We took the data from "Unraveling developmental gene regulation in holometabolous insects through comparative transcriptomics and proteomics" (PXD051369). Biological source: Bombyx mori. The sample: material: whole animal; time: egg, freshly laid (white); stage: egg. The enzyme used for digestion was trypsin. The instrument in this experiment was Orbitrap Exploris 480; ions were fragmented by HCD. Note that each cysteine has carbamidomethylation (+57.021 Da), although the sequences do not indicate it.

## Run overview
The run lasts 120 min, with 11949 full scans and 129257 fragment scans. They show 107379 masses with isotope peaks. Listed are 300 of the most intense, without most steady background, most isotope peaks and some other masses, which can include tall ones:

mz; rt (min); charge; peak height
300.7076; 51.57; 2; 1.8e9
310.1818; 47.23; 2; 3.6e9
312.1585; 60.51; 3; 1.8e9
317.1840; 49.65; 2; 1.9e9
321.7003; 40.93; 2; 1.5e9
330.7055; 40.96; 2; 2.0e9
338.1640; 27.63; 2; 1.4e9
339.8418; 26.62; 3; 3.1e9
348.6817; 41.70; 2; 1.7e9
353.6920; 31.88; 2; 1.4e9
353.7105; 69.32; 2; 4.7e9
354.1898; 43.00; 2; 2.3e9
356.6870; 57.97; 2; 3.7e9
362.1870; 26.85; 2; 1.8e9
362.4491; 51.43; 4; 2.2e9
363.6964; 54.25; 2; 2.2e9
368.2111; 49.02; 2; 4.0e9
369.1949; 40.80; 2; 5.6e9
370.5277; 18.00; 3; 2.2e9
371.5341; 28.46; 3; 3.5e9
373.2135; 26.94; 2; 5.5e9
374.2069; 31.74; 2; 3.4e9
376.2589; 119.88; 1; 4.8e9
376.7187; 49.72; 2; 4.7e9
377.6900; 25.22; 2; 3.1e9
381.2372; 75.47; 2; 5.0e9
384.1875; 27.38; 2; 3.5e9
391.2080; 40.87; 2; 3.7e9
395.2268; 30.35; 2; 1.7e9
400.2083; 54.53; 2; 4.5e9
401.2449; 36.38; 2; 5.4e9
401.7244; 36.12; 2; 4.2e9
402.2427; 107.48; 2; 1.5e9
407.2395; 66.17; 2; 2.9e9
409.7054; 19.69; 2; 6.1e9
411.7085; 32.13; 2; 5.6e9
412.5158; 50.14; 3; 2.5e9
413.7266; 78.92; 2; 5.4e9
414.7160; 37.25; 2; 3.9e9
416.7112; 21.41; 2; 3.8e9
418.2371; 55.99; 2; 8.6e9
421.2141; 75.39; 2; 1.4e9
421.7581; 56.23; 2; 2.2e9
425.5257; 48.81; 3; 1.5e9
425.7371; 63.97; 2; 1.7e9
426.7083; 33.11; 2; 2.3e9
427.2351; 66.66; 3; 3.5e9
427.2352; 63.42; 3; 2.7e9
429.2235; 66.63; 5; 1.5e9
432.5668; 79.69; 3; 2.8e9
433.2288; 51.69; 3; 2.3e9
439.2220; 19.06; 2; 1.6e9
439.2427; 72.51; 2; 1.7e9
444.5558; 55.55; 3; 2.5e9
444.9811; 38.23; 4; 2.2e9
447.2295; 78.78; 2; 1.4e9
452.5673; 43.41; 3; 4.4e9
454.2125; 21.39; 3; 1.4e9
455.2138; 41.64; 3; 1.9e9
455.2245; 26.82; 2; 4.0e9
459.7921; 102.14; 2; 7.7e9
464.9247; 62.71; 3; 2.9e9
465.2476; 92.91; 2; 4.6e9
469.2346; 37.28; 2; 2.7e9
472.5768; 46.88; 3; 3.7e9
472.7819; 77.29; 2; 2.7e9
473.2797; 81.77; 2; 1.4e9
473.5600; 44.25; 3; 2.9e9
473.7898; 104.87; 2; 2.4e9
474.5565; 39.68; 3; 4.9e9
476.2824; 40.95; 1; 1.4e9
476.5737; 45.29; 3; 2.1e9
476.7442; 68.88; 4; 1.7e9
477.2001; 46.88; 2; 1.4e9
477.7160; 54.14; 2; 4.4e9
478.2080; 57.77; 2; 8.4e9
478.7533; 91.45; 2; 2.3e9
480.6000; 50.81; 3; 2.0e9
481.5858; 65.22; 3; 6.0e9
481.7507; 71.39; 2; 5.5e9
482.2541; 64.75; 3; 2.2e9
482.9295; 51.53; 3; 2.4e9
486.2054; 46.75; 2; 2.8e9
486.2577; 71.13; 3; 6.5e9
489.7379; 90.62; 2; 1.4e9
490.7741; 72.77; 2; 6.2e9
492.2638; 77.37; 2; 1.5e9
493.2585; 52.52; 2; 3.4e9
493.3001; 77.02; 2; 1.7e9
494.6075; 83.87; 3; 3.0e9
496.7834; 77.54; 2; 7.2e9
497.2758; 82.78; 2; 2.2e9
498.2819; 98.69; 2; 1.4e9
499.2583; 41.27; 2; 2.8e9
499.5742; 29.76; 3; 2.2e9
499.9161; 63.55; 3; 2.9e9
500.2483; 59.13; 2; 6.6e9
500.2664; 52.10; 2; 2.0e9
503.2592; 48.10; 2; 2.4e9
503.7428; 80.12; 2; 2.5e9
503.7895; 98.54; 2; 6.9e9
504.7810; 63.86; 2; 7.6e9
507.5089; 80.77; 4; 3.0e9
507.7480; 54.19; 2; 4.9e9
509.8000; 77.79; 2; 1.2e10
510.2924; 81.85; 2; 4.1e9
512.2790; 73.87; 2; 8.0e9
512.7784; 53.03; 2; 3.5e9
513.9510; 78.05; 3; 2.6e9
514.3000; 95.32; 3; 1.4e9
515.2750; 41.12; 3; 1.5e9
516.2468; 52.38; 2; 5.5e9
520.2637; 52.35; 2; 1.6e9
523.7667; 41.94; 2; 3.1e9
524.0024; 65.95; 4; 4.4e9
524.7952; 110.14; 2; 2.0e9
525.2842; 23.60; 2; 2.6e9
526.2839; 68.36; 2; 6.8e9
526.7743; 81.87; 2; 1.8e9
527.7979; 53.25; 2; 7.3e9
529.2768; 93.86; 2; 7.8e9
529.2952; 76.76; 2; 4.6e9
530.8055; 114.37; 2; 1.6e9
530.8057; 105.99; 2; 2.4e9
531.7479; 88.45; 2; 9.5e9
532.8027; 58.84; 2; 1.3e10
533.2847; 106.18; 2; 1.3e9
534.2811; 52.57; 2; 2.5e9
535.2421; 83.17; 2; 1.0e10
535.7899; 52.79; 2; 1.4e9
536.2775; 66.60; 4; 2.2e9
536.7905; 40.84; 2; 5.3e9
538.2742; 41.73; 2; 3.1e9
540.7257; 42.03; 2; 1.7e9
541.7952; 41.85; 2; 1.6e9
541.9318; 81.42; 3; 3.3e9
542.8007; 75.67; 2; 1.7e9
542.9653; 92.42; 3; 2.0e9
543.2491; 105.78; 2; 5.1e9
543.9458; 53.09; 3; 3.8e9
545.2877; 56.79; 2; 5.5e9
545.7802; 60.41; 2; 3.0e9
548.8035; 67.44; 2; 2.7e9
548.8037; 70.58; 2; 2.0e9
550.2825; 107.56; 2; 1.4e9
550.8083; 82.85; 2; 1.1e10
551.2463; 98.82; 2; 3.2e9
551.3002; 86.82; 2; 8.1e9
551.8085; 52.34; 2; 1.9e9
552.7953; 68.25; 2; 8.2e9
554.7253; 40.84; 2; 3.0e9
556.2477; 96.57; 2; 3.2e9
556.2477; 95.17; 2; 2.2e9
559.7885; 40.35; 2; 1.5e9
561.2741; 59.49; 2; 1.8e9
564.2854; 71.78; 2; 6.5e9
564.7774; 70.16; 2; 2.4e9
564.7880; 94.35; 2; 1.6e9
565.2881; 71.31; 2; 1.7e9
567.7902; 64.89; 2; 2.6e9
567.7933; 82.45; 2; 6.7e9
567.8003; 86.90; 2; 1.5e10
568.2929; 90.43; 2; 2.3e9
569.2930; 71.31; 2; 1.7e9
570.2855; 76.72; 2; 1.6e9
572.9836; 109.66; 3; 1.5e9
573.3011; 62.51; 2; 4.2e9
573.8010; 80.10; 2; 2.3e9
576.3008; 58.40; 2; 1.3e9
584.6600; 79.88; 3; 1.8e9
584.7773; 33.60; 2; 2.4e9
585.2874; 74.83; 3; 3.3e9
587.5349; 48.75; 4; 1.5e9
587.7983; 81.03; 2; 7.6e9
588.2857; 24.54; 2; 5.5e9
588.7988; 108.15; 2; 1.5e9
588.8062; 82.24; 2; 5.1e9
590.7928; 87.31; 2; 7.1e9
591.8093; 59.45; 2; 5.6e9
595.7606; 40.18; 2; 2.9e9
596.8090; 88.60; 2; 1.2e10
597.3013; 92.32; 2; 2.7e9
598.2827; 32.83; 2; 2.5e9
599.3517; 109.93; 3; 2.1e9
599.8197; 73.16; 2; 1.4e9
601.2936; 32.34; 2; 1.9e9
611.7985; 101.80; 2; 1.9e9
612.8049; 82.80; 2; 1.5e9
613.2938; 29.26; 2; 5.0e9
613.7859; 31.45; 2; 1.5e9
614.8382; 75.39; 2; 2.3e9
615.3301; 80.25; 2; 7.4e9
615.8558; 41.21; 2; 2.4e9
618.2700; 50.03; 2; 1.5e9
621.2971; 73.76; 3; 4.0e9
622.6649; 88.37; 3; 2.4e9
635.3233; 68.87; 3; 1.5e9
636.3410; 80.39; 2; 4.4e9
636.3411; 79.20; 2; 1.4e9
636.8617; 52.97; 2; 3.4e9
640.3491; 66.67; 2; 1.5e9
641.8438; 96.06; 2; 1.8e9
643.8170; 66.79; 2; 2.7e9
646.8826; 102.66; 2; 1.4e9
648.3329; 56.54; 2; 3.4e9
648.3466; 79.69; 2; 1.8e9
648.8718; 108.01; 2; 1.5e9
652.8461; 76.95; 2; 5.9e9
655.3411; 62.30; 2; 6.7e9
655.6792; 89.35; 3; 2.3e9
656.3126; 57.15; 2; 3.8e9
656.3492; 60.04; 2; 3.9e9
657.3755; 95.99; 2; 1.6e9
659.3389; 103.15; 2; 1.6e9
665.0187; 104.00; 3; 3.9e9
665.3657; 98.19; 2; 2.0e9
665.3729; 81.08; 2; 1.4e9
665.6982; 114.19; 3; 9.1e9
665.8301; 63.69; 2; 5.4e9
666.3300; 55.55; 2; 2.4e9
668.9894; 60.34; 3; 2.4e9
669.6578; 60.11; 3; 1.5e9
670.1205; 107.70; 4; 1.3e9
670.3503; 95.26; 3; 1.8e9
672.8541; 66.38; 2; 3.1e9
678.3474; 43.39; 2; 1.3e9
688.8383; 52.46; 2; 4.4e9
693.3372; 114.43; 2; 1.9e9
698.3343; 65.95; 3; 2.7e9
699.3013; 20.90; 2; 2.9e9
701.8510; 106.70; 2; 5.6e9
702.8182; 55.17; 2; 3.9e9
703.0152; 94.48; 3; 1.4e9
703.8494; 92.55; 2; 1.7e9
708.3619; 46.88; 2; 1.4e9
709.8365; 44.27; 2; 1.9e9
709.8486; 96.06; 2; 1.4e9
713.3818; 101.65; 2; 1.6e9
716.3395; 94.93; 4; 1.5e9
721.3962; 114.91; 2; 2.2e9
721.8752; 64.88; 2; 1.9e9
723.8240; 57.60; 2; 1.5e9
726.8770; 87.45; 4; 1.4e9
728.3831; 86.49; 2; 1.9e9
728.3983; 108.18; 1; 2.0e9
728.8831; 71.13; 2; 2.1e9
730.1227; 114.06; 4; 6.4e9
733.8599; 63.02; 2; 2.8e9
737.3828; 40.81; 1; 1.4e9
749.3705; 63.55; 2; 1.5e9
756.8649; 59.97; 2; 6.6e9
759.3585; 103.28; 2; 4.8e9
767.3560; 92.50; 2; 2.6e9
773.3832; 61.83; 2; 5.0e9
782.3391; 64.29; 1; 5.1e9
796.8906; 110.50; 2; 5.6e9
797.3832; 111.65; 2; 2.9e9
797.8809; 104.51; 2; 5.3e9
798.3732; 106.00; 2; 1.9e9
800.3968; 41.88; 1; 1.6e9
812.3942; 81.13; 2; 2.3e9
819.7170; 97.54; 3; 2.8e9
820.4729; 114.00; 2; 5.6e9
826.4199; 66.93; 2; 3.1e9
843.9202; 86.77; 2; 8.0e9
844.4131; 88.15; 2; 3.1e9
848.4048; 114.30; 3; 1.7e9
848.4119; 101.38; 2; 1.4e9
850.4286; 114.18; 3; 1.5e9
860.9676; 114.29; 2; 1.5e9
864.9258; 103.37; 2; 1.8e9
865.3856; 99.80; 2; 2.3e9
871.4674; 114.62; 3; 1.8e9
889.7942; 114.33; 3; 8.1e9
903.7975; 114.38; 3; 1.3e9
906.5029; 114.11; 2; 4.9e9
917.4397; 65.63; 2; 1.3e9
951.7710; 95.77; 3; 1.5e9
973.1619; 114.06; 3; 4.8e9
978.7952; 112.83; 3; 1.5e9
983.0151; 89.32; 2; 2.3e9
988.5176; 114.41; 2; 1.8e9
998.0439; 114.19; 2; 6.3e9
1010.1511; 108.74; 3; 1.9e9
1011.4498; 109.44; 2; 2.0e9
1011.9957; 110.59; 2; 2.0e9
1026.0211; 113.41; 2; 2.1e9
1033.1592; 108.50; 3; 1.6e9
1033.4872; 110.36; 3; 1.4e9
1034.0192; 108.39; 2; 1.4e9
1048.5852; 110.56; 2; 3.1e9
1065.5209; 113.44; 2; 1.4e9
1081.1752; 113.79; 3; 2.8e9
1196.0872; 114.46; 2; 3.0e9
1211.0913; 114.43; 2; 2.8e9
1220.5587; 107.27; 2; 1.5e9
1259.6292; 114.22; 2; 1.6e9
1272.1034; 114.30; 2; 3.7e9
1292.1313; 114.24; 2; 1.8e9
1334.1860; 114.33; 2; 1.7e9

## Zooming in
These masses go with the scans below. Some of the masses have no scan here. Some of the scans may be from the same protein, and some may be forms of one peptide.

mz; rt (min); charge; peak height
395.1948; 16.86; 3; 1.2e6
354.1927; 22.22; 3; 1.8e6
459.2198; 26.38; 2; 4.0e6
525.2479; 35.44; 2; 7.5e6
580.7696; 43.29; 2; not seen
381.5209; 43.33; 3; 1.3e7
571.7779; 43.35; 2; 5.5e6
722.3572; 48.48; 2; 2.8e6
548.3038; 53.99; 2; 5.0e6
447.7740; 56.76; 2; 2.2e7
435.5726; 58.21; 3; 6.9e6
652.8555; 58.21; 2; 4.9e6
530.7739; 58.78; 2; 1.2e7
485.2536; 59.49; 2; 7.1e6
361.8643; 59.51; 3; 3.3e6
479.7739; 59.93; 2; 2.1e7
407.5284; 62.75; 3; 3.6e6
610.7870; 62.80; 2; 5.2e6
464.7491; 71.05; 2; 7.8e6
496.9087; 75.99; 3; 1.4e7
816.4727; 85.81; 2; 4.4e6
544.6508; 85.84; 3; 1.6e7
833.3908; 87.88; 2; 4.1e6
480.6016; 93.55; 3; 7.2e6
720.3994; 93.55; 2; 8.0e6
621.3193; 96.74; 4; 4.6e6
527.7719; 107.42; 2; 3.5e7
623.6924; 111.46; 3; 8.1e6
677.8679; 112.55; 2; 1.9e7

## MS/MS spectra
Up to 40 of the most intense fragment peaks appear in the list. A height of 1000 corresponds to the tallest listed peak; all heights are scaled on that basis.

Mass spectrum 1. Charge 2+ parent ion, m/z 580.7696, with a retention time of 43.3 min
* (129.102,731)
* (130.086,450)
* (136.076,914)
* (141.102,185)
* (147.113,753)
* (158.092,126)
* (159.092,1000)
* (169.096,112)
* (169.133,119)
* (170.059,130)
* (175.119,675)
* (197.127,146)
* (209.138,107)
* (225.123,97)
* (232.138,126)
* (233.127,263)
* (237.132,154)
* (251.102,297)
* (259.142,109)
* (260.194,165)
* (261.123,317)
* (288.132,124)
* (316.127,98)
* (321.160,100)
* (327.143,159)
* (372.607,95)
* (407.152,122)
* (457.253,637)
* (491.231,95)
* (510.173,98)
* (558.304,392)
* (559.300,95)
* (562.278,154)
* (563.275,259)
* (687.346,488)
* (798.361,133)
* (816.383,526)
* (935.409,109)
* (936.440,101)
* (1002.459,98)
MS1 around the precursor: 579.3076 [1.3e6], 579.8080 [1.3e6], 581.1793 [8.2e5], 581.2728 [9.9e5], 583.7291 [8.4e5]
Likeliest peptide: GTWEETPGAGR
ID confidence: 99%
Protein: TOG domain-containing protein (101738436, A0A8R1WG63)
Peaks accounted for: {"158.092": "y1-NH3", "159.092": "imm W", "175.119": "y1", "232.138": "y2", "316.127": "int. WE", "327.143": "b3-H2O", "457.253": "y5", "558.304": "y6", "687.346": "y7", "798.361": "y8-H2O", "816.383": "y8", "1002.459": "y9"}

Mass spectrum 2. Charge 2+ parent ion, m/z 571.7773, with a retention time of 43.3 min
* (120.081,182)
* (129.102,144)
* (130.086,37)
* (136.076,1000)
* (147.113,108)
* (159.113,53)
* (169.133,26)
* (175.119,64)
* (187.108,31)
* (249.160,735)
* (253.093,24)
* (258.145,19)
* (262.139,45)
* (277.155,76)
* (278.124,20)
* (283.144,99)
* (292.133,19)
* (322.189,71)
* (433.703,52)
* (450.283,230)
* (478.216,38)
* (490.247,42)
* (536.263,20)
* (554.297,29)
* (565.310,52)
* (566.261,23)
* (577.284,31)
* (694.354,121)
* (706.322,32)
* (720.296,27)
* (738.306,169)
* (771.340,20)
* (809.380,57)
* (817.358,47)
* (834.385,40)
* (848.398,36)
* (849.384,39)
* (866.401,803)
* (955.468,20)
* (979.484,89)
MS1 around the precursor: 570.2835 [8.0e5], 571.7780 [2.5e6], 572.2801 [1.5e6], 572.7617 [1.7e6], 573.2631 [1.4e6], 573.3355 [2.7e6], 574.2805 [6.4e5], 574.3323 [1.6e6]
Likeliest peptide: YIGDEDFRK
ID confidence: 99%
Protein: Aminopeptidase (101743240, I3VR81)
Peaks accounted for: {"120.081": "imm F", "129.102": "y1-H2O", "130.086": "y1-NH3", "136.076": "imm Y", "147.113": "y1", "249.160": "a2", "277.155": "b2", "433.703": "y7 2+", "450.283": "y3", "490.247": "y8 2+", "565.310": "y4", "694.354": "y5", "809.380": "y6", "848.398": "y7-H2O", "866.401": "y7", "979.484": "y8"}
Further peaks fit a co-eluting peptide: FYQEVTDDK, charge 2, m/z 572.76; its peaks: y2 262.139, y4 478.216, y5 577.284, y6 706.322, y7 834.385

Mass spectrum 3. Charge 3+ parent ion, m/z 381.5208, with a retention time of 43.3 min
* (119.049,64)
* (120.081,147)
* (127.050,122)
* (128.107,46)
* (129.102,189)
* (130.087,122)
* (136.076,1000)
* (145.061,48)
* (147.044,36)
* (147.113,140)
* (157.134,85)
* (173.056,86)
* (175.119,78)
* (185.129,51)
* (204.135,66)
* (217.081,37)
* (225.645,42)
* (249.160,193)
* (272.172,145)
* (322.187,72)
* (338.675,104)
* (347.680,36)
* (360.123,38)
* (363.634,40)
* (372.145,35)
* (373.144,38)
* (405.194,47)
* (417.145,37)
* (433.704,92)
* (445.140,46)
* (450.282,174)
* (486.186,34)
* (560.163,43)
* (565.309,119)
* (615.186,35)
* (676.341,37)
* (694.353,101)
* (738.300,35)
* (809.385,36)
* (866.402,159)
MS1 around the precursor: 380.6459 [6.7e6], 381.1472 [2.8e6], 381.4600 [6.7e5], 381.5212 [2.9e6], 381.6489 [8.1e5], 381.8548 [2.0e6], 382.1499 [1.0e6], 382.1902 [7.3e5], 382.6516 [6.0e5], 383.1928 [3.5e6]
Same neutral mass as scan 2, at another charge and at about the same time. Recurring here: scan 2's y1, y3, y4, y5, y6, y7 and y7 2+.
Likeliest peptide: YIGDEDFRK
ID confidence: 99%
Protein: Aminopeptidase (101743240, I3VR81)
Peaks accounted for: {"120.081": "imm F", "129.102": "y1-H2O", "130.087": "y1-NH3", "136.076": "imm Y", "145.061": "int. GD-CO", "147.113": "y1", "173.056": "int. GD", "225.645": "y3 2+", "249.160": "a2", "338.675": "y5-H2O 2+", "347.680": "y5 2+", "405.194": "y6 2+", "433.704": "y7 2+", "450.282": "y3", "565.309": "y4", "676.341": "y5-H2O", "694.353": "y5", "809.385": "y6", "866.402": "y7"}

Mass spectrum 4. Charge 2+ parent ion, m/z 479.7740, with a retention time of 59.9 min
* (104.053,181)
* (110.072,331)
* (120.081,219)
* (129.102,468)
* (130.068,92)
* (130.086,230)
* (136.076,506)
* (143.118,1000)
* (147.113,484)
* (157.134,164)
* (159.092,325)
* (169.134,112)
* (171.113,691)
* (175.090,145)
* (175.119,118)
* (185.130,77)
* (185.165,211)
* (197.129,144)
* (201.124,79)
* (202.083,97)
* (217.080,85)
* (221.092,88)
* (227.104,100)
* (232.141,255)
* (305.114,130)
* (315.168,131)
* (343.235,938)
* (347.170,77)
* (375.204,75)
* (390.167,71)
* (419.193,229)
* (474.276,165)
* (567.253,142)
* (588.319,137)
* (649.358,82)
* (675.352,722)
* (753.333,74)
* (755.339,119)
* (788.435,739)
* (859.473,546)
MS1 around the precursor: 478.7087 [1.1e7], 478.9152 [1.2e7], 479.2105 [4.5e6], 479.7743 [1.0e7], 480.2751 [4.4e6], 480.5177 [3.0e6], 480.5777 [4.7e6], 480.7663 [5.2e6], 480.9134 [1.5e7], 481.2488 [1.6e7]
Likeliest peptide: VALSNMPVK
ID confidence: 99%
Protein: Aminopeptidase (101743240, I3VR81)
Peaks accounted for: {"104.053": "imm M", "129.102": "y1-H2O", "130.086": "y1-NH3", "143.118": "a2", "147.113": "y1", "157.134": "int. AL-CO", "169.134": "int. PV-CO", "171.113": "b2", "185.130": "int. AL", "197.129": "int. PV", "201.124": "int. LS", "202.083": "int. SN", "315.168": "int. LSN", "343.235": "y3", "474.276": "y4", "588.319": "y5", "675.352": "y6", "788.435": "y7", "859.473": "y8"}

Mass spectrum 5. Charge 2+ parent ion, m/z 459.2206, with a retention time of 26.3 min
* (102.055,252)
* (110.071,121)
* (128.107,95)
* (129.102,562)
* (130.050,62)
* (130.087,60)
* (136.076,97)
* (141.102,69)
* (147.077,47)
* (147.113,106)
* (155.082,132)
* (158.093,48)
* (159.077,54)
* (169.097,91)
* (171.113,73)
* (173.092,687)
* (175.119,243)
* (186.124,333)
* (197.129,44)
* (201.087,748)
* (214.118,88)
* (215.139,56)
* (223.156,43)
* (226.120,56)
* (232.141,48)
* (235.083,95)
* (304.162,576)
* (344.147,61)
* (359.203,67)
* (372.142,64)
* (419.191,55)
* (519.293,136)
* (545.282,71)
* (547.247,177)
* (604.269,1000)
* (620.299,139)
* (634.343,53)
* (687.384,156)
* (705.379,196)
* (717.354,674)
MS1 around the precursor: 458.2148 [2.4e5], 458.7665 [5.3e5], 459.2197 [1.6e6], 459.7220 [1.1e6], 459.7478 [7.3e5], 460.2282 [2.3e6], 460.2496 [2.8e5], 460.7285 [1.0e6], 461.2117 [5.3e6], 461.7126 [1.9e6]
Likeliest peptide: AELGGADER
ID confidence: 99%
Protein: Aminopeptidase (101743240, I3VR81)
Peaks accounted for: {"102.055": "imm E", "158.093": "y1-NH3", "171.113": "int. LG", "173.092": "a2", "175.119": "y1", "201.087": "b2", "304.162": "y2", "419.191": "y3", "547.247": "y5", "604.269": "y6", "717.354": "y7"}

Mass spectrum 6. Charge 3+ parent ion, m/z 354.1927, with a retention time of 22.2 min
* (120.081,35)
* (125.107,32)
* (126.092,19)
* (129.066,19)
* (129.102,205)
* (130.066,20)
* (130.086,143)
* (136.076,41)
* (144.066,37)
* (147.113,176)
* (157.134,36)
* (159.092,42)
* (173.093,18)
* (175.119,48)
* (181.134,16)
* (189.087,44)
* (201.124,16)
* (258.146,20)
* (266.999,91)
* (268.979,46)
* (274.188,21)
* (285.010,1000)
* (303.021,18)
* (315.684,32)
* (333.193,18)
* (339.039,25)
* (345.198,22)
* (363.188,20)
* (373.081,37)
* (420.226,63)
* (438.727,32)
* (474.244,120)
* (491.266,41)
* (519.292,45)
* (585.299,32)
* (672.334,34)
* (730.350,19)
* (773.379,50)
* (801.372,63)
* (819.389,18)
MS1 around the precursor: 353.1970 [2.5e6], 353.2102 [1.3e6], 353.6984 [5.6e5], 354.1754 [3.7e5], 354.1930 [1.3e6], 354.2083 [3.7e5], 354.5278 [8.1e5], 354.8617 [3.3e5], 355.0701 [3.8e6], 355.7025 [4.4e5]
Likeliest peptide: none found

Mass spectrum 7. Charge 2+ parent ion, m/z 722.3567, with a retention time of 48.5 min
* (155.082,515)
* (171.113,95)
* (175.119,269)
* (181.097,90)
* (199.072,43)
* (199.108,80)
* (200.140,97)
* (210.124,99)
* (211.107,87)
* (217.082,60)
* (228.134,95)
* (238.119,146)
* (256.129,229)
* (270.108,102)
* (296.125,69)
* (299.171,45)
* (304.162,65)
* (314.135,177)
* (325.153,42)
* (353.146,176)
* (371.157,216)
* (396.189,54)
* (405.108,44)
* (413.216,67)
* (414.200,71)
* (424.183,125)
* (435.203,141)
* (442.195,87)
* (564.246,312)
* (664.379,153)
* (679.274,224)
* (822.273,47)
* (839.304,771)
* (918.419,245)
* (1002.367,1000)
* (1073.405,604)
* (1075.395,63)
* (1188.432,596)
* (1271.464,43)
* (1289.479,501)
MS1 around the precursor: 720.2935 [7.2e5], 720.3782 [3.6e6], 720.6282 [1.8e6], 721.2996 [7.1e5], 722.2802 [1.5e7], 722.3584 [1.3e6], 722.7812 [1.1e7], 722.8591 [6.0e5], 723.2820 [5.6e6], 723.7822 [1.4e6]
Likeliest peptide: NIQGIPSGASDQEK
ID confidence: 60%
Protein: RRM domain-containing protein (A0A8R2AQ37), if the peptide is right
Peaks accounted for: {"200.140": "a2", "210.124": "b2-H2O", "211.107": "b2-NH3", "228.134": "b2", "396.189": "b4-NH3", "413.216": "b4", "918.419": "y9"}
Further peaks fit a co-eluting peptide: GPTDAYCDEMER, charge 2, m/z 722.28; its peaks: b2 155.082, y1 175.119, b3 256.129, y2 304.162, b4 371.157, y3 435.203, b5 442.195, y4 564.246, y5 679.274, y6 839.304, y7 1002.367, y8 1073.405, y9 1188.432, y10 1289.479

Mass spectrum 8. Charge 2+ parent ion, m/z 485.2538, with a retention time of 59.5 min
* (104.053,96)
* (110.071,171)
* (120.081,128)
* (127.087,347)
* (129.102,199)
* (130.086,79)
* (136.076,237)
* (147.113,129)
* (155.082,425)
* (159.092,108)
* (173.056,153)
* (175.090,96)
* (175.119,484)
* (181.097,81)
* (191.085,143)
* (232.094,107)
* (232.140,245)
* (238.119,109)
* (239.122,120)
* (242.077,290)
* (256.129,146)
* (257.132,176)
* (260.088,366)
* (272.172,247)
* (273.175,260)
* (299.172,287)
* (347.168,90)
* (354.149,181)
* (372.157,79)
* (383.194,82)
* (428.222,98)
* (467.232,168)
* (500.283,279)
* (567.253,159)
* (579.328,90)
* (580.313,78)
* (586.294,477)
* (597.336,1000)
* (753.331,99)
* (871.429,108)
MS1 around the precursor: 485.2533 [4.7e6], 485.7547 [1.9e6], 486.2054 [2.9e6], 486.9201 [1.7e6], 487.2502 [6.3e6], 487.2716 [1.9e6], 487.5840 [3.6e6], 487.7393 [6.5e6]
Likeliest peptide: DGSLPPLDR
ID confidence: 99%
Protein: Aminopeptidase (101743240, I3VR81)
Peaks accounted for: {"173.056": "b2", "175.119": "y1", "232.094": "a3", "242.077": "b3-H2O", "260.088": "b3", "299.172": "y5 2+", "500.283": "y4", "579.328": "y5-H2O", "580.313": "y5-NH3", "597.336": "y5"}

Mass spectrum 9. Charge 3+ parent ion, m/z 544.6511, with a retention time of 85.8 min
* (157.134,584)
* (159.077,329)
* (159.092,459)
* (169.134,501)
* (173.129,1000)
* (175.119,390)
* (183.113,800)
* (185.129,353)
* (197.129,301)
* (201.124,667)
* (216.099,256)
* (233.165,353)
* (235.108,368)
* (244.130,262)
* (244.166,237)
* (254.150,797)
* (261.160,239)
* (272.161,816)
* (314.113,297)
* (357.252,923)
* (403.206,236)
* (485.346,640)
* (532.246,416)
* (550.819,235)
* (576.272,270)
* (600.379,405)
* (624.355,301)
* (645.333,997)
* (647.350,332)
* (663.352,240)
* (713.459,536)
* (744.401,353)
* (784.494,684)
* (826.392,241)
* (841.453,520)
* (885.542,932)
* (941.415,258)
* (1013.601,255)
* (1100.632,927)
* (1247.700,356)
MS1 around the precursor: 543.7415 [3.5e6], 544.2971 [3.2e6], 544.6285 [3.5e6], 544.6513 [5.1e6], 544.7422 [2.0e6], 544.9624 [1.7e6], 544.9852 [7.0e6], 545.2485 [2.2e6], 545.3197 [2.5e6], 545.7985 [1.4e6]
Likeliest peptide: LSALFSQTALDKPLK
ID confidence: 99%
Protein: Aminopeptidase (101743240, I3VR81)
Peaks accounted for: {"157.134": "int. AL-CO", "159.077": "int. SA", "173.129": "a2", "183.113": "b2-H2O", "185.129": "int. AL", "201.124": "b2", "216.099": "int. SQ", "233.165": "int. LF-CO", "235.108": "int. FS", "244.130": "int. DK", "244.166": "a3", "254.150": "b3-H2O", "261.160": "int. LF", "272.161": "b3", "357.252": "y3", "485.346": "y4", "550.819": "y10 2+", "600.379": "y5", "624.355": "y11 2+", "713.459": "y6", "784.494": "y7", "885.542": "y8", "1013.601": "y9", "1100.632": "y10", "1247.700": "y11"}

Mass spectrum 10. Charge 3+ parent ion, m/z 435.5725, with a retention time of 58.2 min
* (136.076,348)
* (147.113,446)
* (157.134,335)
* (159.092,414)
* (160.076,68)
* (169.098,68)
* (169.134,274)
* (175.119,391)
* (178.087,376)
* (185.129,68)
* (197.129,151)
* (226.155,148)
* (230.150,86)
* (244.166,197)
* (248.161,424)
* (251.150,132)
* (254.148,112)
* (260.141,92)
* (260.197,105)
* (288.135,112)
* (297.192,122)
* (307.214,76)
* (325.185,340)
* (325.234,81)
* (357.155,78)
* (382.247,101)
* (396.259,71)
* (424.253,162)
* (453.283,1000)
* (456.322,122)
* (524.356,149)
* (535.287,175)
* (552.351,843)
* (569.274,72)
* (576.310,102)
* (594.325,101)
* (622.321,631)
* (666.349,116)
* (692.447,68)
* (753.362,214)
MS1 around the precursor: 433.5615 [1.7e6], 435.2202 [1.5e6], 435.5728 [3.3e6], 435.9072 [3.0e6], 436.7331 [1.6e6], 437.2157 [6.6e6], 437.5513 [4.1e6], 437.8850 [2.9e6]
Likeliest peptide: KPVGAVMSTWTK
ID confidence: 99%
Protein: Aminopeptidase (101743240, I3VR81)
Peaks accounted for: {"147.113": "y1", "159.092": "imm W", "169.134": "int. PV-CO", "197.129": "int. PV", "226.155": "b2", "230.150": "y2-H2O", "248.161": "y2", "254.148": "int. PVG", "260.141": "int. TW-CO", "288.135": "int. TW", "307.214": "b3-H2O", "325.185": "int. PVGA", "382.247": "b4", "424.253": "int. PVGAV", "453.283": "b5", "524.356": "a6", "535.287": "y4", "552.351": "b6", "622.321": "y5", "753.362": "y6"}

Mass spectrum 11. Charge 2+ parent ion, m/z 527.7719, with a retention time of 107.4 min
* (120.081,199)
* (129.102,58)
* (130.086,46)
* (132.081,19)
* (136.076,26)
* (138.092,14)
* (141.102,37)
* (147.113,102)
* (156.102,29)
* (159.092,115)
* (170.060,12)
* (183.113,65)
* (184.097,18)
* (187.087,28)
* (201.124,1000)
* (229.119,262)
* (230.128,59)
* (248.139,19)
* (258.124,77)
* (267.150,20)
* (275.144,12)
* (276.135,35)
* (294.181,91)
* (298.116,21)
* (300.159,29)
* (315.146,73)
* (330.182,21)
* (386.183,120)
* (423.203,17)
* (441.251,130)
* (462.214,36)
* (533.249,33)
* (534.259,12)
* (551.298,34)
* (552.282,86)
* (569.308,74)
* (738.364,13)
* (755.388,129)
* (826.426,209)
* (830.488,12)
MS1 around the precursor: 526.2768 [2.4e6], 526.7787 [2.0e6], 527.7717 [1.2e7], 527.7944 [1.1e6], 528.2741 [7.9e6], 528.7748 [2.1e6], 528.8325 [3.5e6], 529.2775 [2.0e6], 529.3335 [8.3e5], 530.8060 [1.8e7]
Likeliest peptide: DLAWQFFK
ID confidence: 99%
Protein: Aminopeptidase (101743240, I3VR81)
Peaks accounted for: {"120.081": "imm F", "129.102": "y1-H2O", "130.086": "y1-NH3", "147.113": "y1", "159.092": "imm W", "201.124": "a2", "229.119": "b2", "230.128": "int. AW-CO", "248.139": "int. QF-CO", "258.124": "int. AW", "276.135": "int. QF", "294.181": "y2", "300.159": "b3", "315.146": "int. WQ", "386.183": "int. AWQ", "423.203": "int. QFF", "441.251": "y3", "462.214": "int. WQF", "533.249": "int. AWQF", "551.298": "y4-H2O", "552.282": "y4-NH3", "569.308": "y4", "738.364": "y5-NH3", "755.388": "y5", "826.426": "y6"}

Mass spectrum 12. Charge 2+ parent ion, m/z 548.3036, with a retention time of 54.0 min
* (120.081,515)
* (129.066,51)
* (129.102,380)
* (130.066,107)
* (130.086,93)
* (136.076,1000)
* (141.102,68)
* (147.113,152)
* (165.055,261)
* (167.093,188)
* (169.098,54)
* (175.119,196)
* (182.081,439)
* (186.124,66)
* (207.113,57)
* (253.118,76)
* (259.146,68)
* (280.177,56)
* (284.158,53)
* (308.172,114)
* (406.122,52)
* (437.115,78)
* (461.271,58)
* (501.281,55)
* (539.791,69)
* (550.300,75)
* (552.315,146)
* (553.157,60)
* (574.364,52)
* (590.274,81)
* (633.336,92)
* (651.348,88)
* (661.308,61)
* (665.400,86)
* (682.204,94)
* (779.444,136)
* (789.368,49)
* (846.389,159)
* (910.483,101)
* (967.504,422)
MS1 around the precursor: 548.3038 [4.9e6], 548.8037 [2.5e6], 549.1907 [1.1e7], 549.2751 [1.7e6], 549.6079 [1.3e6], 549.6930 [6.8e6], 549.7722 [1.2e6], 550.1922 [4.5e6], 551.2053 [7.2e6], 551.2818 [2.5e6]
Likeliest peptide: KGMNIYLTR
ID confidence: 99%
Protein: Aminopeptidase (101743240, I3VR81)
Peaks accounted for: {"136.076": "imm Y", "169.098": "b2-NH3", "175.119": "y1", "186.124": "b2", "539.791": "precursor-NH3 2+", "552.315": "y4", "665.400": "y5", "779.444": "y6", "910.483": "y7", "967.504": "y8"}

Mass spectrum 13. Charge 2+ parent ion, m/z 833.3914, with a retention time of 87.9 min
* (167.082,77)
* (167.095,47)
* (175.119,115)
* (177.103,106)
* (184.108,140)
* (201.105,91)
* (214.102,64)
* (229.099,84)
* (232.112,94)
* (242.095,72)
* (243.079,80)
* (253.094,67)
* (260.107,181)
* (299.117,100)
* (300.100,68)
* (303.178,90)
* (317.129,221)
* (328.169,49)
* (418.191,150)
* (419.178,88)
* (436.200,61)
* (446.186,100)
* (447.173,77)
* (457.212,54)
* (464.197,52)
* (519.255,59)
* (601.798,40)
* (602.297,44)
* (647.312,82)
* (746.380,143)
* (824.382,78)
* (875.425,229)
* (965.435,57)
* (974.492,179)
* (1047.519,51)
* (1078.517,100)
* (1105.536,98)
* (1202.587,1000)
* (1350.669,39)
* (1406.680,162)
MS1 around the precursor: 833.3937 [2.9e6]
Likeliest peptide: QMGFPMVEVQSEQR
ID confidence: 99%
Protein: Aminopeptidase (101743240, I3VR81)
Peaks accounted for: {"175.119": "y1", "201.105": "int. PM-CO", "229.099": "int. PM", "232.112": "a2", "242.095": "b2-H2O", "243.079": "b2-NH3", "260.107": "b2", "299.117": "b3-H2O", "300.100": "b3-NH3", "303.178": "y2", "317.129": "b3", "328.169": "int. PMV", "436.200": "a4", "446.186": "b4-H2O", "447.173": "b4-NH3", "457.212": "int. PMVE", "464.197": "b4", "519.255": "y4", "601.798": "y10 2+", "602.297": "y10 2+ isotope", "647.312": "y5", "746.380": "y6", "824.382": "precursor-H2O 2+", "875.425": "y7", "974.492": "y8", "1105.536": "y9", "1202.587": "y10", "1406.680": "y12"}

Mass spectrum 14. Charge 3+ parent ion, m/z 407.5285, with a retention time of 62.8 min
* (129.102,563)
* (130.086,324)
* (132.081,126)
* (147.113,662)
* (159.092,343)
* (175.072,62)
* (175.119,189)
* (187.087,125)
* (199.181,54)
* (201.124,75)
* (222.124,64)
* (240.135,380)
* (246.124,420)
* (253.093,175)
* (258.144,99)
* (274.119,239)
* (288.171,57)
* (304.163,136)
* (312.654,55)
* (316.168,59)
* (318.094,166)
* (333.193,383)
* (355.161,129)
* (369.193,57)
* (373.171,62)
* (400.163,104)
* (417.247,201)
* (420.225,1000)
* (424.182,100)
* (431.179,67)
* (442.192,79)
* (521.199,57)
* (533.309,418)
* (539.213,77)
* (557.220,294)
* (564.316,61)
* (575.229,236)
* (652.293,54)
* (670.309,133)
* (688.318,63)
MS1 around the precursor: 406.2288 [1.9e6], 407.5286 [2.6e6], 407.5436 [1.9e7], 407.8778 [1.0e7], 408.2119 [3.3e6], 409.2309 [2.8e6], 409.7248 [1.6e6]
Likeliest peptide: DHFQEFIER
ID confidence: 90%
Protein: Aminopeptidase (101743240, I3VR81)
Peaks accounted for: {"175.119": "y1", "253.093": "b2", "304.163": "y2", "400.163": "b3", "417.247": "y3", "564.316": "y4"}

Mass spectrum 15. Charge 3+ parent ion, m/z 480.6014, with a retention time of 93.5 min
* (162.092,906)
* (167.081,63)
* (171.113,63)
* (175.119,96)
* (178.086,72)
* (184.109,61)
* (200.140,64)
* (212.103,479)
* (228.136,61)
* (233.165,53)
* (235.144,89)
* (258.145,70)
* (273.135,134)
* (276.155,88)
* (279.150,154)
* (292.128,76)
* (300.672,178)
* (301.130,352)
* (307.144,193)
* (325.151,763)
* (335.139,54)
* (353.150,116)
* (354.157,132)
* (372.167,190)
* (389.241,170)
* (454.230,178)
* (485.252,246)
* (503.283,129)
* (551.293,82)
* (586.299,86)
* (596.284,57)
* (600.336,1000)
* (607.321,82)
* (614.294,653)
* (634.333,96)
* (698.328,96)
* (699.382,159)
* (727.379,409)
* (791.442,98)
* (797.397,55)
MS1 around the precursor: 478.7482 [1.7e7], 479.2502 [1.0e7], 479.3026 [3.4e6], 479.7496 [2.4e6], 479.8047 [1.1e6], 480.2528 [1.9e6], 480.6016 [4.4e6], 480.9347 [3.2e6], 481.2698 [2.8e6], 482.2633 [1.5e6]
Likeliest peptide: HYALELIPNLEK
ID confidence: 99%
Protein: Aminopeptidase (101743240, I3VR81)
Peaks accounted for: {"184.109": "int. PN-CO", "200.140": "int. NL-CO", "212.103": "int. PN", "228.136": "int. NL", "258.145": "y2-H2O", "273.135": "a2", "276.155": "y2", "300.672": "y5 2+", "301.130": "b2", "354.157": "b3-H2O", "372.167": "b3", "389.241": "y3", "454.230": "int. PNLE", "485.252": "b4", "503.283": "y4", "586.299": "a5", "596.284": "b5-H2O", "600.336": "y5", "614.294": "b5", "699.382": "a6", "727.379": "b6"}

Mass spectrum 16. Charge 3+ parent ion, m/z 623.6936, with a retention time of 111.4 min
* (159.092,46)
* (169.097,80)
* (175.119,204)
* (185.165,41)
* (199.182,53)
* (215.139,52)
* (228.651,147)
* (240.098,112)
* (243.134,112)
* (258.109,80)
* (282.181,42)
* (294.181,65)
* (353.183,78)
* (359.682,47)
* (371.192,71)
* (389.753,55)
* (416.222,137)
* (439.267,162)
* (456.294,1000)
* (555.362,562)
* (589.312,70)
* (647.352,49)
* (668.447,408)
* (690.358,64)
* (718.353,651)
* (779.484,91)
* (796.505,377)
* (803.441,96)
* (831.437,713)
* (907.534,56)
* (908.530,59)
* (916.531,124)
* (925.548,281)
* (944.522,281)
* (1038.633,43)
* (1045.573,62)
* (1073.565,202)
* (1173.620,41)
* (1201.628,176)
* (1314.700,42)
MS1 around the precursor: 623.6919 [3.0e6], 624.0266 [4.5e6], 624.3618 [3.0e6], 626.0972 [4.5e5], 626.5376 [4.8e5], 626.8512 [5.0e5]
Likeliest peptide: TRYPAELLEQLVPAIR
ID confidence: 99%
Protein: Aminopeptidase (101743240, I3VR81)
Peaks accounted for: {"169.097": "int. PA", "175.119": "y1", "215.139": "int. EL-CO", "228.651": "y4 2+", "240.098": "int. EQ-H2O", "243.134": "int. EL", "258.109": "int. EQ", "282.181": "int. PAI", "353.183": "int. LEQ-H2O", "359.682": "b6 2+", "371.192": "int. LEQ", "416.222": "b7 2+", "439.267": "y4-NH3", "456.294": "y4", "555.362": "y5", "589.312": "b5", "668.447": "y6", "690.358": "a6", "718.353": "b6", "779.484": "y7-NH3", "796.505": "y7", "803.441": "a7", "831.437": "b7", "907.534": "y8-H2O", "908.530": "y8-H2O isotope", "916.531": "a8", "925.548": "y8", "944.522": "b8", "1038.633": "y9", "1045.573": "a9", "1073.565": "b9", "1173.620": "a10", "1201.628": "b10", "1314.700": "b11"}

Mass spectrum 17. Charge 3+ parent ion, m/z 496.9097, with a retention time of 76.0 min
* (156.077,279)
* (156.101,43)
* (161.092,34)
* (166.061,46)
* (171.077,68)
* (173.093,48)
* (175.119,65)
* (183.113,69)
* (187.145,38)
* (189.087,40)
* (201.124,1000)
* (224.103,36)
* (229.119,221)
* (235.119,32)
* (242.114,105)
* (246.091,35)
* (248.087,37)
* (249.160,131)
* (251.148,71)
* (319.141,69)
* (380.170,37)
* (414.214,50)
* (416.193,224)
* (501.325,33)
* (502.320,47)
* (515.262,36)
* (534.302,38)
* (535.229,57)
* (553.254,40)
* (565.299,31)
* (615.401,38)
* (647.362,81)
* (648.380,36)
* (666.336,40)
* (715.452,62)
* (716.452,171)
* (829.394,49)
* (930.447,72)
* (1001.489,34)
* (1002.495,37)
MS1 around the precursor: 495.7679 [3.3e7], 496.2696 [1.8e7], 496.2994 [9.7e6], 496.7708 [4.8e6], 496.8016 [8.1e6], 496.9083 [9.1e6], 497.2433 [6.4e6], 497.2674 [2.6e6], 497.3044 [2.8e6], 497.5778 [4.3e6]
Likeliest peptide: DLASTATYLHPYH
ID confidence: 99%
Protein: Aminopeptidase (101743240, I3VR81)
Peaks accounted for: {"156.077": "y1", "161.092": "int. ST-CO", "171.077": "int. ST-H2O", "173.093": "int. TA", "189.087": "int. ST", "201.124": "a2", "229.119": "b2", "235.119": "int. HP", "251.148": "int. LH", "319.141": "y2", "414.214": "int. YLH", "416.193": "y3", "515.262": "int. TYLH", "553.254": "y4", "666.336": "y5", "829.394": "y6", "930.447": "y7", "1001.489": "y8", "1002.495": "y8 isotope"}

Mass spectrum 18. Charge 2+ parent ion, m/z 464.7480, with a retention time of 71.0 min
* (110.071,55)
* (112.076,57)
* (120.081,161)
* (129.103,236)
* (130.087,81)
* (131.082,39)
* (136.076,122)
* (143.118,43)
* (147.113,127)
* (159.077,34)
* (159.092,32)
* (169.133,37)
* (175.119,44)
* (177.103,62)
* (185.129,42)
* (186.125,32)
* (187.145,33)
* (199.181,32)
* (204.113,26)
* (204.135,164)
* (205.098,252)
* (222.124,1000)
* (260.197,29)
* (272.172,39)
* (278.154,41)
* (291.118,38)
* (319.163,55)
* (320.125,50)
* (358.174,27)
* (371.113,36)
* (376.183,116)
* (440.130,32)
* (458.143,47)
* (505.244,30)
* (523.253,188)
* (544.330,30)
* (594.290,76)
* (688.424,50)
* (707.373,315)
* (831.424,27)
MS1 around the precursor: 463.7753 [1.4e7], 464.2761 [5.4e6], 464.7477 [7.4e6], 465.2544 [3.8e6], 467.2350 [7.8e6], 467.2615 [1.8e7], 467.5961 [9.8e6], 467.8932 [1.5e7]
Likeliest peptide: no reliable match

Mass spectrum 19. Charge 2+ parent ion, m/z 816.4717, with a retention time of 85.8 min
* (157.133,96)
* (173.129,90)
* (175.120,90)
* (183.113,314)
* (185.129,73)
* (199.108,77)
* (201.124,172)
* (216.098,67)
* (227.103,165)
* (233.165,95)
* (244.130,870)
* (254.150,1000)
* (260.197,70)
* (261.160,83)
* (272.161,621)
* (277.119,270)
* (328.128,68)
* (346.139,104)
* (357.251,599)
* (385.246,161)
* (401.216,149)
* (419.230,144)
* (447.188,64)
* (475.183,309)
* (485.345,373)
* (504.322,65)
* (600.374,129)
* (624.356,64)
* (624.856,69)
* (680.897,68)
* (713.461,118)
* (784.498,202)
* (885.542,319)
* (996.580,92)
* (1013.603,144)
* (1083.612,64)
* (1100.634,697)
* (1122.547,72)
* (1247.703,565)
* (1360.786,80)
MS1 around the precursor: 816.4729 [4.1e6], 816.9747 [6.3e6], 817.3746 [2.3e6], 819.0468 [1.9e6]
Same neutral mass as scan 9, at another charge and at about the same time. The peaks in common include scan 9's y5, y6, y7, y8, y9, y10, y11 and y11 2+.
Likeliest peptide: LSALFSQTALDKPLK
ID confidence: 99%
Protein: Aminopeptidase (101743240, I3VR81)
Peaks accounted for: {"157.133": "int. AL-CO", "173.129": "a2", "183.113": "b2-H2O", "185.129": "int. AL", "201.124": "b2", "216.098": "int. SQ", "233.165": "int. LF-CO", "244.130": "int. DK", "254.150": "b3-H2O", "260.197": "y2", "261.160": "int. LF", "272.161": "b3", "357.251": "y3", "385.246": "b4", "419.230": "int. SALF", "485.345": "y4", "600.374": "y5", "624.356": "y11 2+", "624.856": "y11 2+ isotope", "680.897": "y12 2+", "713.461": "y6", "784.498": "y7", "885.542": "y8", "996.580": "y9-NH3", "1013.603": "y9", "1083.612": "y10-NH3", "1100.634": "y10", "1247.703": "y11", "1360.786": "y12"}

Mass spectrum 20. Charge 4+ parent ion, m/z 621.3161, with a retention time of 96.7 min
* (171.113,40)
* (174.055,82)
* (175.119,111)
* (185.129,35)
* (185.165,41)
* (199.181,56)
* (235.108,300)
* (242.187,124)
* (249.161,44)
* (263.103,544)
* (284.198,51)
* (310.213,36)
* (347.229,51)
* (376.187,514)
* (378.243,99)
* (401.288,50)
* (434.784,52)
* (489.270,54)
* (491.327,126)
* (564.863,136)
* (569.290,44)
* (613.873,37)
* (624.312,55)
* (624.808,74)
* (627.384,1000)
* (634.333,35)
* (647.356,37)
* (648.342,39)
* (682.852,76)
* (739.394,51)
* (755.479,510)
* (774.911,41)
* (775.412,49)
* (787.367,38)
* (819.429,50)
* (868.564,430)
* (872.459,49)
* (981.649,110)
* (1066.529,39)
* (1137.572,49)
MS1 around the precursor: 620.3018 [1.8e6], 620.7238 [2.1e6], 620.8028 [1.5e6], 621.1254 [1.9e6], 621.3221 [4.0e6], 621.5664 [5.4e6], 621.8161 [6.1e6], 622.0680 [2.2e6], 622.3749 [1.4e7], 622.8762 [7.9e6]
Likeliest peptide: LGLLDDCFALVQAGHTHTADSLK
ID confidence: 90%
Protein: Aminopeptidase (101743240, I3VR81)
Peaks accounted for: {"171.113": "b2", "242.187": "y2-H2O", "284.198": "b3", "347.229": "y3", "569.290": "y11 2+", "624.312": "y12-H2O 2+", "624.808": "y12-NH3 2+", "682.852": "y13 2+", "739.394": "y14 2+", "774.911": "y15 2+", "775.412": "y15 2+ isotope", "787.367": "b7", "872.459": "y8", "1066.529": "y10", "1137.572": "y11"}

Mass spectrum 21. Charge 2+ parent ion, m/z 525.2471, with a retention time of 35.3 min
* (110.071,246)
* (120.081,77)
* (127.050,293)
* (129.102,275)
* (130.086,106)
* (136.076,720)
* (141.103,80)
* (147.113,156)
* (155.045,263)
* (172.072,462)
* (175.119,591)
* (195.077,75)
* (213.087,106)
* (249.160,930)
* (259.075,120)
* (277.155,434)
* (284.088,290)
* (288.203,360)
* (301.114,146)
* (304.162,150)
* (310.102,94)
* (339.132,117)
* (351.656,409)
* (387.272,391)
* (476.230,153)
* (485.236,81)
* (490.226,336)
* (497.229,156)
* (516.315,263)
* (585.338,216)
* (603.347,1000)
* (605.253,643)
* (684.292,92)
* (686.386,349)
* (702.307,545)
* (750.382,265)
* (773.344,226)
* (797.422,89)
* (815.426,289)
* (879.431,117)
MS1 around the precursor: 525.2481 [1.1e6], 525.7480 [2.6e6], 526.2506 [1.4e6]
Likeliest peptide: YIAPN[+0.9840]GEER
ID confidence: 99%
Protein: Aminopeptidase (101743240, I3VR81)
Peaks accounted for: {"136.076": "imm Y", "175.119": "y1", "213.087": "int. PN[+0.9840]", "249.160": "a2", "277.155": "b2", "304.162": "y2", "351.656": "y6 2+", "490.226": "y4", "605.253": "y5", "684.292": "y6-H2O", "702.307": "y6", "773.344": "y7"}

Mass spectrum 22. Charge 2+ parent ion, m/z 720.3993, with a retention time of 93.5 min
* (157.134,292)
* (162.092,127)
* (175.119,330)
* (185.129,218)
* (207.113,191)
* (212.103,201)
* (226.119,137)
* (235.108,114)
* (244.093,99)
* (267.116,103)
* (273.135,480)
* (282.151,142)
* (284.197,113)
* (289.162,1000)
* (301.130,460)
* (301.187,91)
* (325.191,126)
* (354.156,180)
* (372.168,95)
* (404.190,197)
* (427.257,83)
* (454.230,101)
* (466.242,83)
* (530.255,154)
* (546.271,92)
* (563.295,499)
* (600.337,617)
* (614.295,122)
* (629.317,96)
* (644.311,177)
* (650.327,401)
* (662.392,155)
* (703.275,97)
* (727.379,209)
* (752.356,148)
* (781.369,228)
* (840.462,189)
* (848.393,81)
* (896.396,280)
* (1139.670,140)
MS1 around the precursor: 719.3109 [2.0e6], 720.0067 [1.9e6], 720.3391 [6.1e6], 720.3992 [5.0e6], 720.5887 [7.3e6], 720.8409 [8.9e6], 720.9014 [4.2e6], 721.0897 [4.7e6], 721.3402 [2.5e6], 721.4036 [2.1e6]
Same neutral mass as scan 15, at another charge and at about the same time. Recurring here: that scan's b2, b3, b5, b6 and y5.
Likeliest peptide: HYALELIPNLEK
ID confidence: 90%
Protein: Aminopeptidase (101743240, I3VR81)
Peaks accounted for: {"273.135": "a2", "301.130": "b2", "354.156": "b3-H2O", "372.168": "b3", "427.257": "int. ALEL", "454.230": "int. PNLE", "600.337": "y5", "614.295": "b5", "727.379": "b6", "840.462": "b7", "1139.670": "y10"}
Further peaks fit a co-eluting peptide: AIVM[+15.9949]AHAPDHVEFSVSFQDMSPQYR, charge 4, m/z 720.34; its peaks: y1 175.119, b2 185.129, b3 284.197, y3 466.242, y4 563.295, y5 650.327, y6 781.369, y7 896.396

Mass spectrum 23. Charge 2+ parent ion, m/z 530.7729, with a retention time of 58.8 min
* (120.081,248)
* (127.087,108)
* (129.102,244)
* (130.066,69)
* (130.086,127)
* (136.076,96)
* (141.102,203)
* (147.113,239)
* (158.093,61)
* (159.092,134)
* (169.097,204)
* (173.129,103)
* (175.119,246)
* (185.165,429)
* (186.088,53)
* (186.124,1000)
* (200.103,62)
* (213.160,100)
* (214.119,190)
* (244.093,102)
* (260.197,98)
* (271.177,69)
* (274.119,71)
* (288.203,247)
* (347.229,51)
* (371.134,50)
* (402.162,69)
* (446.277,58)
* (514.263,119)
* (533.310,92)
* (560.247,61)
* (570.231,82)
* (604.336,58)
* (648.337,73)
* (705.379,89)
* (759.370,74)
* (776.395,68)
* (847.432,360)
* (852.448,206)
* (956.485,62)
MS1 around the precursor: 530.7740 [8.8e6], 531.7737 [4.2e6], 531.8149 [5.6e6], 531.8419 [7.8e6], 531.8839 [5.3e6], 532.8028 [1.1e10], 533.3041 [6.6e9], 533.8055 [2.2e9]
Likeliest peptide: NVAQDSWIK
ID confidence: 99%
Protein: Aminopeptidase (101743240, I3VR81)
Peaks accounted for: {"129.102": "y1-H2O", "130.086": "y1-NH3", "147.113": "y1", "159.092": "imm W", "186.124": "a2", "200.103": "int. AQ", "214.119": "b2", "244.093": "int. QD", "260.197": "y2", "274.119": "int. SW", "402.162": "int. AQDS", "446.277": "y3", "533.310": "y4", "648.337": "y5", "759.370": "y6-NH3", "776.395": "y6", "847.432": "y7"}

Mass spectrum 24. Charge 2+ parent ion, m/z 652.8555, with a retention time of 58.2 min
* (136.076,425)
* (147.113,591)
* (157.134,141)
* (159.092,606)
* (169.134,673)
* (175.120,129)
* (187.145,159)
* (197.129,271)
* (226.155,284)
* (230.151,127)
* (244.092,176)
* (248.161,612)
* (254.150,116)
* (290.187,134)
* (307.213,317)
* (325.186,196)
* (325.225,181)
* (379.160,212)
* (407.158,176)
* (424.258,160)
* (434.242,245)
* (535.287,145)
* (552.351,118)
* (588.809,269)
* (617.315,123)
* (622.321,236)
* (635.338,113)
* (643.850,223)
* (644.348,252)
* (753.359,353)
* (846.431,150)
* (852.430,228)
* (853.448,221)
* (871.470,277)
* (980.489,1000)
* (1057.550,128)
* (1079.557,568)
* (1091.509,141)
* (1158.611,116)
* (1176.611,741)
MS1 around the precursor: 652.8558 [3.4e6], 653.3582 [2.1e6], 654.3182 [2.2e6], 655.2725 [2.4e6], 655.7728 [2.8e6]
The same neutral mass as scan 10, at another charge and at about the same time. The peaks in common include that scan's b2, b6, y1, y2, y4, y5 and y6.
Likeliest peptide: KPVGAVMSTWTK
ID confidence: 99%
Protein: Aminopeptidase (101743240, I3VR81)
Peaks accounted for: {"147.113": "y1", "159.092": "imm W", "169.134": "int. PV-CO", "197.129": "int. PV", "226.155": "b2", "230.151": "y2-H2O", "248.161": "y2", "254.150": "int. PVG", "307.213": "b3-H2O", "325.186": "int. PVGA", "325.225": "b3", "424.258": "int. PVGAV", "434.242": "y3", "535.287": "y4", "552.351": "b6", "588.809": "y11 2+", "622.321": "y5", "643.850": "precursor-H2O 2+", "644.348": "precursor-NH3 2+", "753.359": "y6", "852.430": "y7", "871.470": "b9", "980.489": "y9", "1057.550": "b10", "1079.557": "y10", "1176.611": "y11"}

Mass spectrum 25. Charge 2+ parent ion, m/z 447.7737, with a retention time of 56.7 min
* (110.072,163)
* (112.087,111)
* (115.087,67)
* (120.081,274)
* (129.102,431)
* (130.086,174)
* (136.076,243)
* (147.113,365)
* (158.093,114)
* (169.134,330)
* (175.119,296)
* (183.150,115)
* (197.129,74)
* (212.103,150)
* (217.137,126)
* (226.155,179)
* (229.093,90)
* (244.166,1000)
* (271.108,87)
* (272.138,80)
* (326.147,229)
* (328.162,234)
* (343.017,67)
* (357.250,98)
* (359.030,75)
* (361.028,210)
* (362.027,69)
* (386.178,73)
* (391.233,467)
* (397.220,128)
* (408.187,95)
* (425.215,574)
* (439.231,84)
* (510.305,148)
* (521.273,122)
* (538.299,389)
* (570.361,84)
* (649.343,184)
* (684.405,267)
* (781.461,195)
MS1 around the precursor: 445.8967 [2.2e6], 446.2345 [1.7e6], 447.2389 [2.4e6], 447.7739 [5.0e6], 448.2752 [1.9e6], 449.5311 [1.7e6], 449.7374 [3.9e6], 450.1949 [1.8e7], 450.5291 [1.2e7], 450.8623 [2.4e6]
Likeliest peptide: LPNNVIPK
ID confidence: 99%
Protein: Aminopeptidase (101743240, I3VR81)
Peaks accounted for: {"129.102": "y1-H2O", "130.086": "y1-NH3", "147.113": "y1", "183.150": "a2", "212.103": "int. PN", "226.155": "y2-H2O", "229.093": "int. NN", "244.166": "y2", "326.147": "int. PNN", "328.162": "int. NNV", "357.250": "y3", "391.233": "y7 2+", "425.215": "int. PNNV", "439.231": "b4", "510.305": "a5", "521.273": "b5-NH3", "538.299": "b5", "570.361": "y5", "684.405": "y6", "781.461": "y7"}

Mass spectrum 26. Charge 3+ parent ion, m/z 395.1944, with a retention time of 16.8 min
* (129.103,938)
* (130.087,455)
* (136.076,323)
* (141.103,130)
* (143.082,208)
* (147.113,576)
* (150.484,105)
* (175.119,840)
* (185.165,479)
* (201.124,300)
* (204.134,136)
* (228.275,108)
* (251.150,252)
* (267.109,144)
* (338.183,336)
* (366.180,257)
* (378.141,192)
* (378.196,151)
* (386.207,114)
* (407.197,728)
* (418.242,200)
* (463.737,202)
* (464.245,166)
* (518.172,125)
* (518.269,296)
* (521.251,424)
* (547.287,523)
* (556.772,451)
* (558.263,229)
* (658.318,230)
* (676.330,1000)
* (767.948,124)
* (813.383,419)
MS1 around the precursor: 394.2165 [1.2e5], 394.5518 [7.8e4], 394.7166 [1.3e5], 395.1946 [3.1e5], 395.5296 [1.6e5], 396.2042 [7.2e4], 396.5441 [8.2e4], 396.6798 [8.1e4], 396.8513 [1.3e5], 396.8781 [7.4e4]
Likeliest peptide: AADLHEEKDR
ID confidence: 99%
Protein: Aminopeptidase (101743240, I3VR81)
Peaks accounted for: {"143.082": "b2", "175.119": "y1", "251.150": "int. LH", "267.109": "int. HE", "366.180": "int. DLH", "407.197": "y6 2+", "418.242": "y3", "463.737": "y7 2+", "521.251": "y8 2+", "547.287": "y4", "556.772": "y9 2+", "658.318": "y5-H2O", "676.330": "y5", "813.383": "y6"}

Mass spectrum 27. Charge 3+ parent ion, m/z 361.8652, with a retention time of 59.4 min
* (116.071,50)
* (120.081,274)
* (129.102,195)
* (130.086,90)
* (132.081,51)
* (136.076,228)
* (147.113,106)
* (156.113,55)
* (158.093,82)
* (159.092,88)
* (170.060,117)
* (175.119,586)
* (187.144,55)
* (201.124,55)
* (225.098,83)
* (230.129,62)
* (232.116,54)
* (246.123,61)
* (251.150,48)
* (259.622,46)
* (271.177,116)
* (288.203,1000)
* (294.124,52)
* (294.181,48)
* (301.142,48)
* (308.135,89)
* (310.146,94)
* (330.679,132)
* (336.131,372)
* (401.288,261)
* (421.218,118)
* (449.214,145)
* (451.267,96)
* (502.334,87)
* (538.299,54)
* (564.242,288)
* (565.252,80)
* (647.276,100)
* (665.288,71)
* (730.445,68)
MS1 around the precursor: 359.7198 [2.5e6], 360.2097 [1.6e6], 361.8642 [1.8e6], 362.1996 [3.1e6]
Likeliest peptide: ESHLDTLLR
ID confidence: 99%
Protein: Aminopeptidase (101743240, I3VR81)
Peaks accounted for: {"158.093": "y1-NH3", "175.119": "y1", "225.098": "int. SH", "251.150": "int. HL", "271.177": "y2-NH3", "288.203": "y2", "336.131": "b3-H2O", "401.288": "y3", "449.214": "b4-H2O", "502.334": "y4", "564.242": "b5-H2O", "665.288": "b6-H2O", "730.445": "y6"}

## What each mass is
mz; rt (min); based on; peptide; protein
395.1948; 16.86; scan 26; AADLHEEKDR; Aminopeptidase (I3VR81)
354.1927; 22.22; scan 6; not assigned; -
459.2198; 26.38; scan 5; AELGGADER; Aminopeptidase (I3VR81)
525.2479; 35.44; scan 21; YIAPN[+0.9840]GEER; Aminopeptidase (I3VR81)
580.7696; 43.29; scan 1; GTWEETPGAGR; TOG domain-containing protein (A0A8R1WG63)
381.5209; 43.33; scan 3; YIGDEDFRK; Aminopeptidase (I3VR81)
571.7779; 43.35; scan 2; YIGDEDFRK; Aminopeptidase (I3VR81)
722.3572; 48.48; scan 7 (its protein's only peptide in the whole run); NIQGIPSGASDQEK (uncertain); RRM domain-containing protein (A0A8R2AQ37), if the peptide is right (rests on one peptide)
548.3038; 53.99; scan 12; KGMNIYLTR; Aminopeptidase (I3VR81)
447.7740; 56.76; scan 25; LPNNVIPK; Aminopeptidase (I3VR81)
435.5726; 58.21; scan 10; KPVGAVMSTWTK; Aminopeptidase (I3VR81)
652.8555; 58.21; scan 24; KPVGAVMSTWTK; Aminopeptidase (I3VR81)
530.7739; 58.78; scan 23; NVAQDSWIK; Aminopeptidase (I3VR81)
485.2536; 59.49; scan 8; DGSLPPLDR; Aminopeptidase (I3VR81)
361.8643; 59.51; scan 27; ESHLDTLLR; Aminopeptidase (I3VR81)
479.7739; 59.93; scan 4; VALSNMPVK; Aminopeptidase (I3VR81)
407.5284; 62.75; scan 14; DHFQEFIER; Aminopeptidase (I3VR81)
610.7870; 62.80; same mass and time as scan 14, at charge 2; DHFQEFIER; Aminopeptidase (I3VR81)
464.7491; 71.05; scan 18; not assigned; -
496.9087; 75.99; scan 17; DLASTATYLHPYH; Aminopeptidase (I3VR81)
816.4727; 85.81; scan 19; LSALFSQTALDKPLK; Aminopeptidase (I3VR81)
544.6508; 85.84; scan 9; LSALFSQTALDKPLK; Aminopeptidase (I3VR81)
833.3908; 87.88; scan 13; QMGFPMVEVQSEQR; Aminopeptidase (I3VR81)
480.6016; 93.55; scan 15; HYALELIPNLEK; Aminopeptidase (I3VR81)
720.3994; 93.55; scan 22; HYALELIPNLEK; Aminopeptidase (I3VR81)
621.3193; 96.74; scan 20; LGLLDDCFALVQAGHTHTADSLK; Aminopeptidase (I3VR81)
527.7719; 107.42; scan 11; DLAWQFFK; Aminopeptidase (I3VR81)
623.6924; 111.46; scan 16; TRYPAELLEQLVPAIR; Aminopeptidase (I3VR81)
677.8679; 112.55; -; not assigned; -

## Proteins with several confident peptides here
- Scans 2, 3, 4, 5, 8, 9, 10, 11, 12, 13, 14, 15, 16, 17, 19, 20, 21, 22, 23, 24, 25, 26 and 27: 19 peptides of Aminopeptidase (101743240, I3VR81). These scans cover residues 89-108, 201-209, 248-256, 485-501, 522-547, 604-612, 623-670, 694-708, 730-738, 782-790, 801-810, 856-872 and 932-944 of its 944 residues.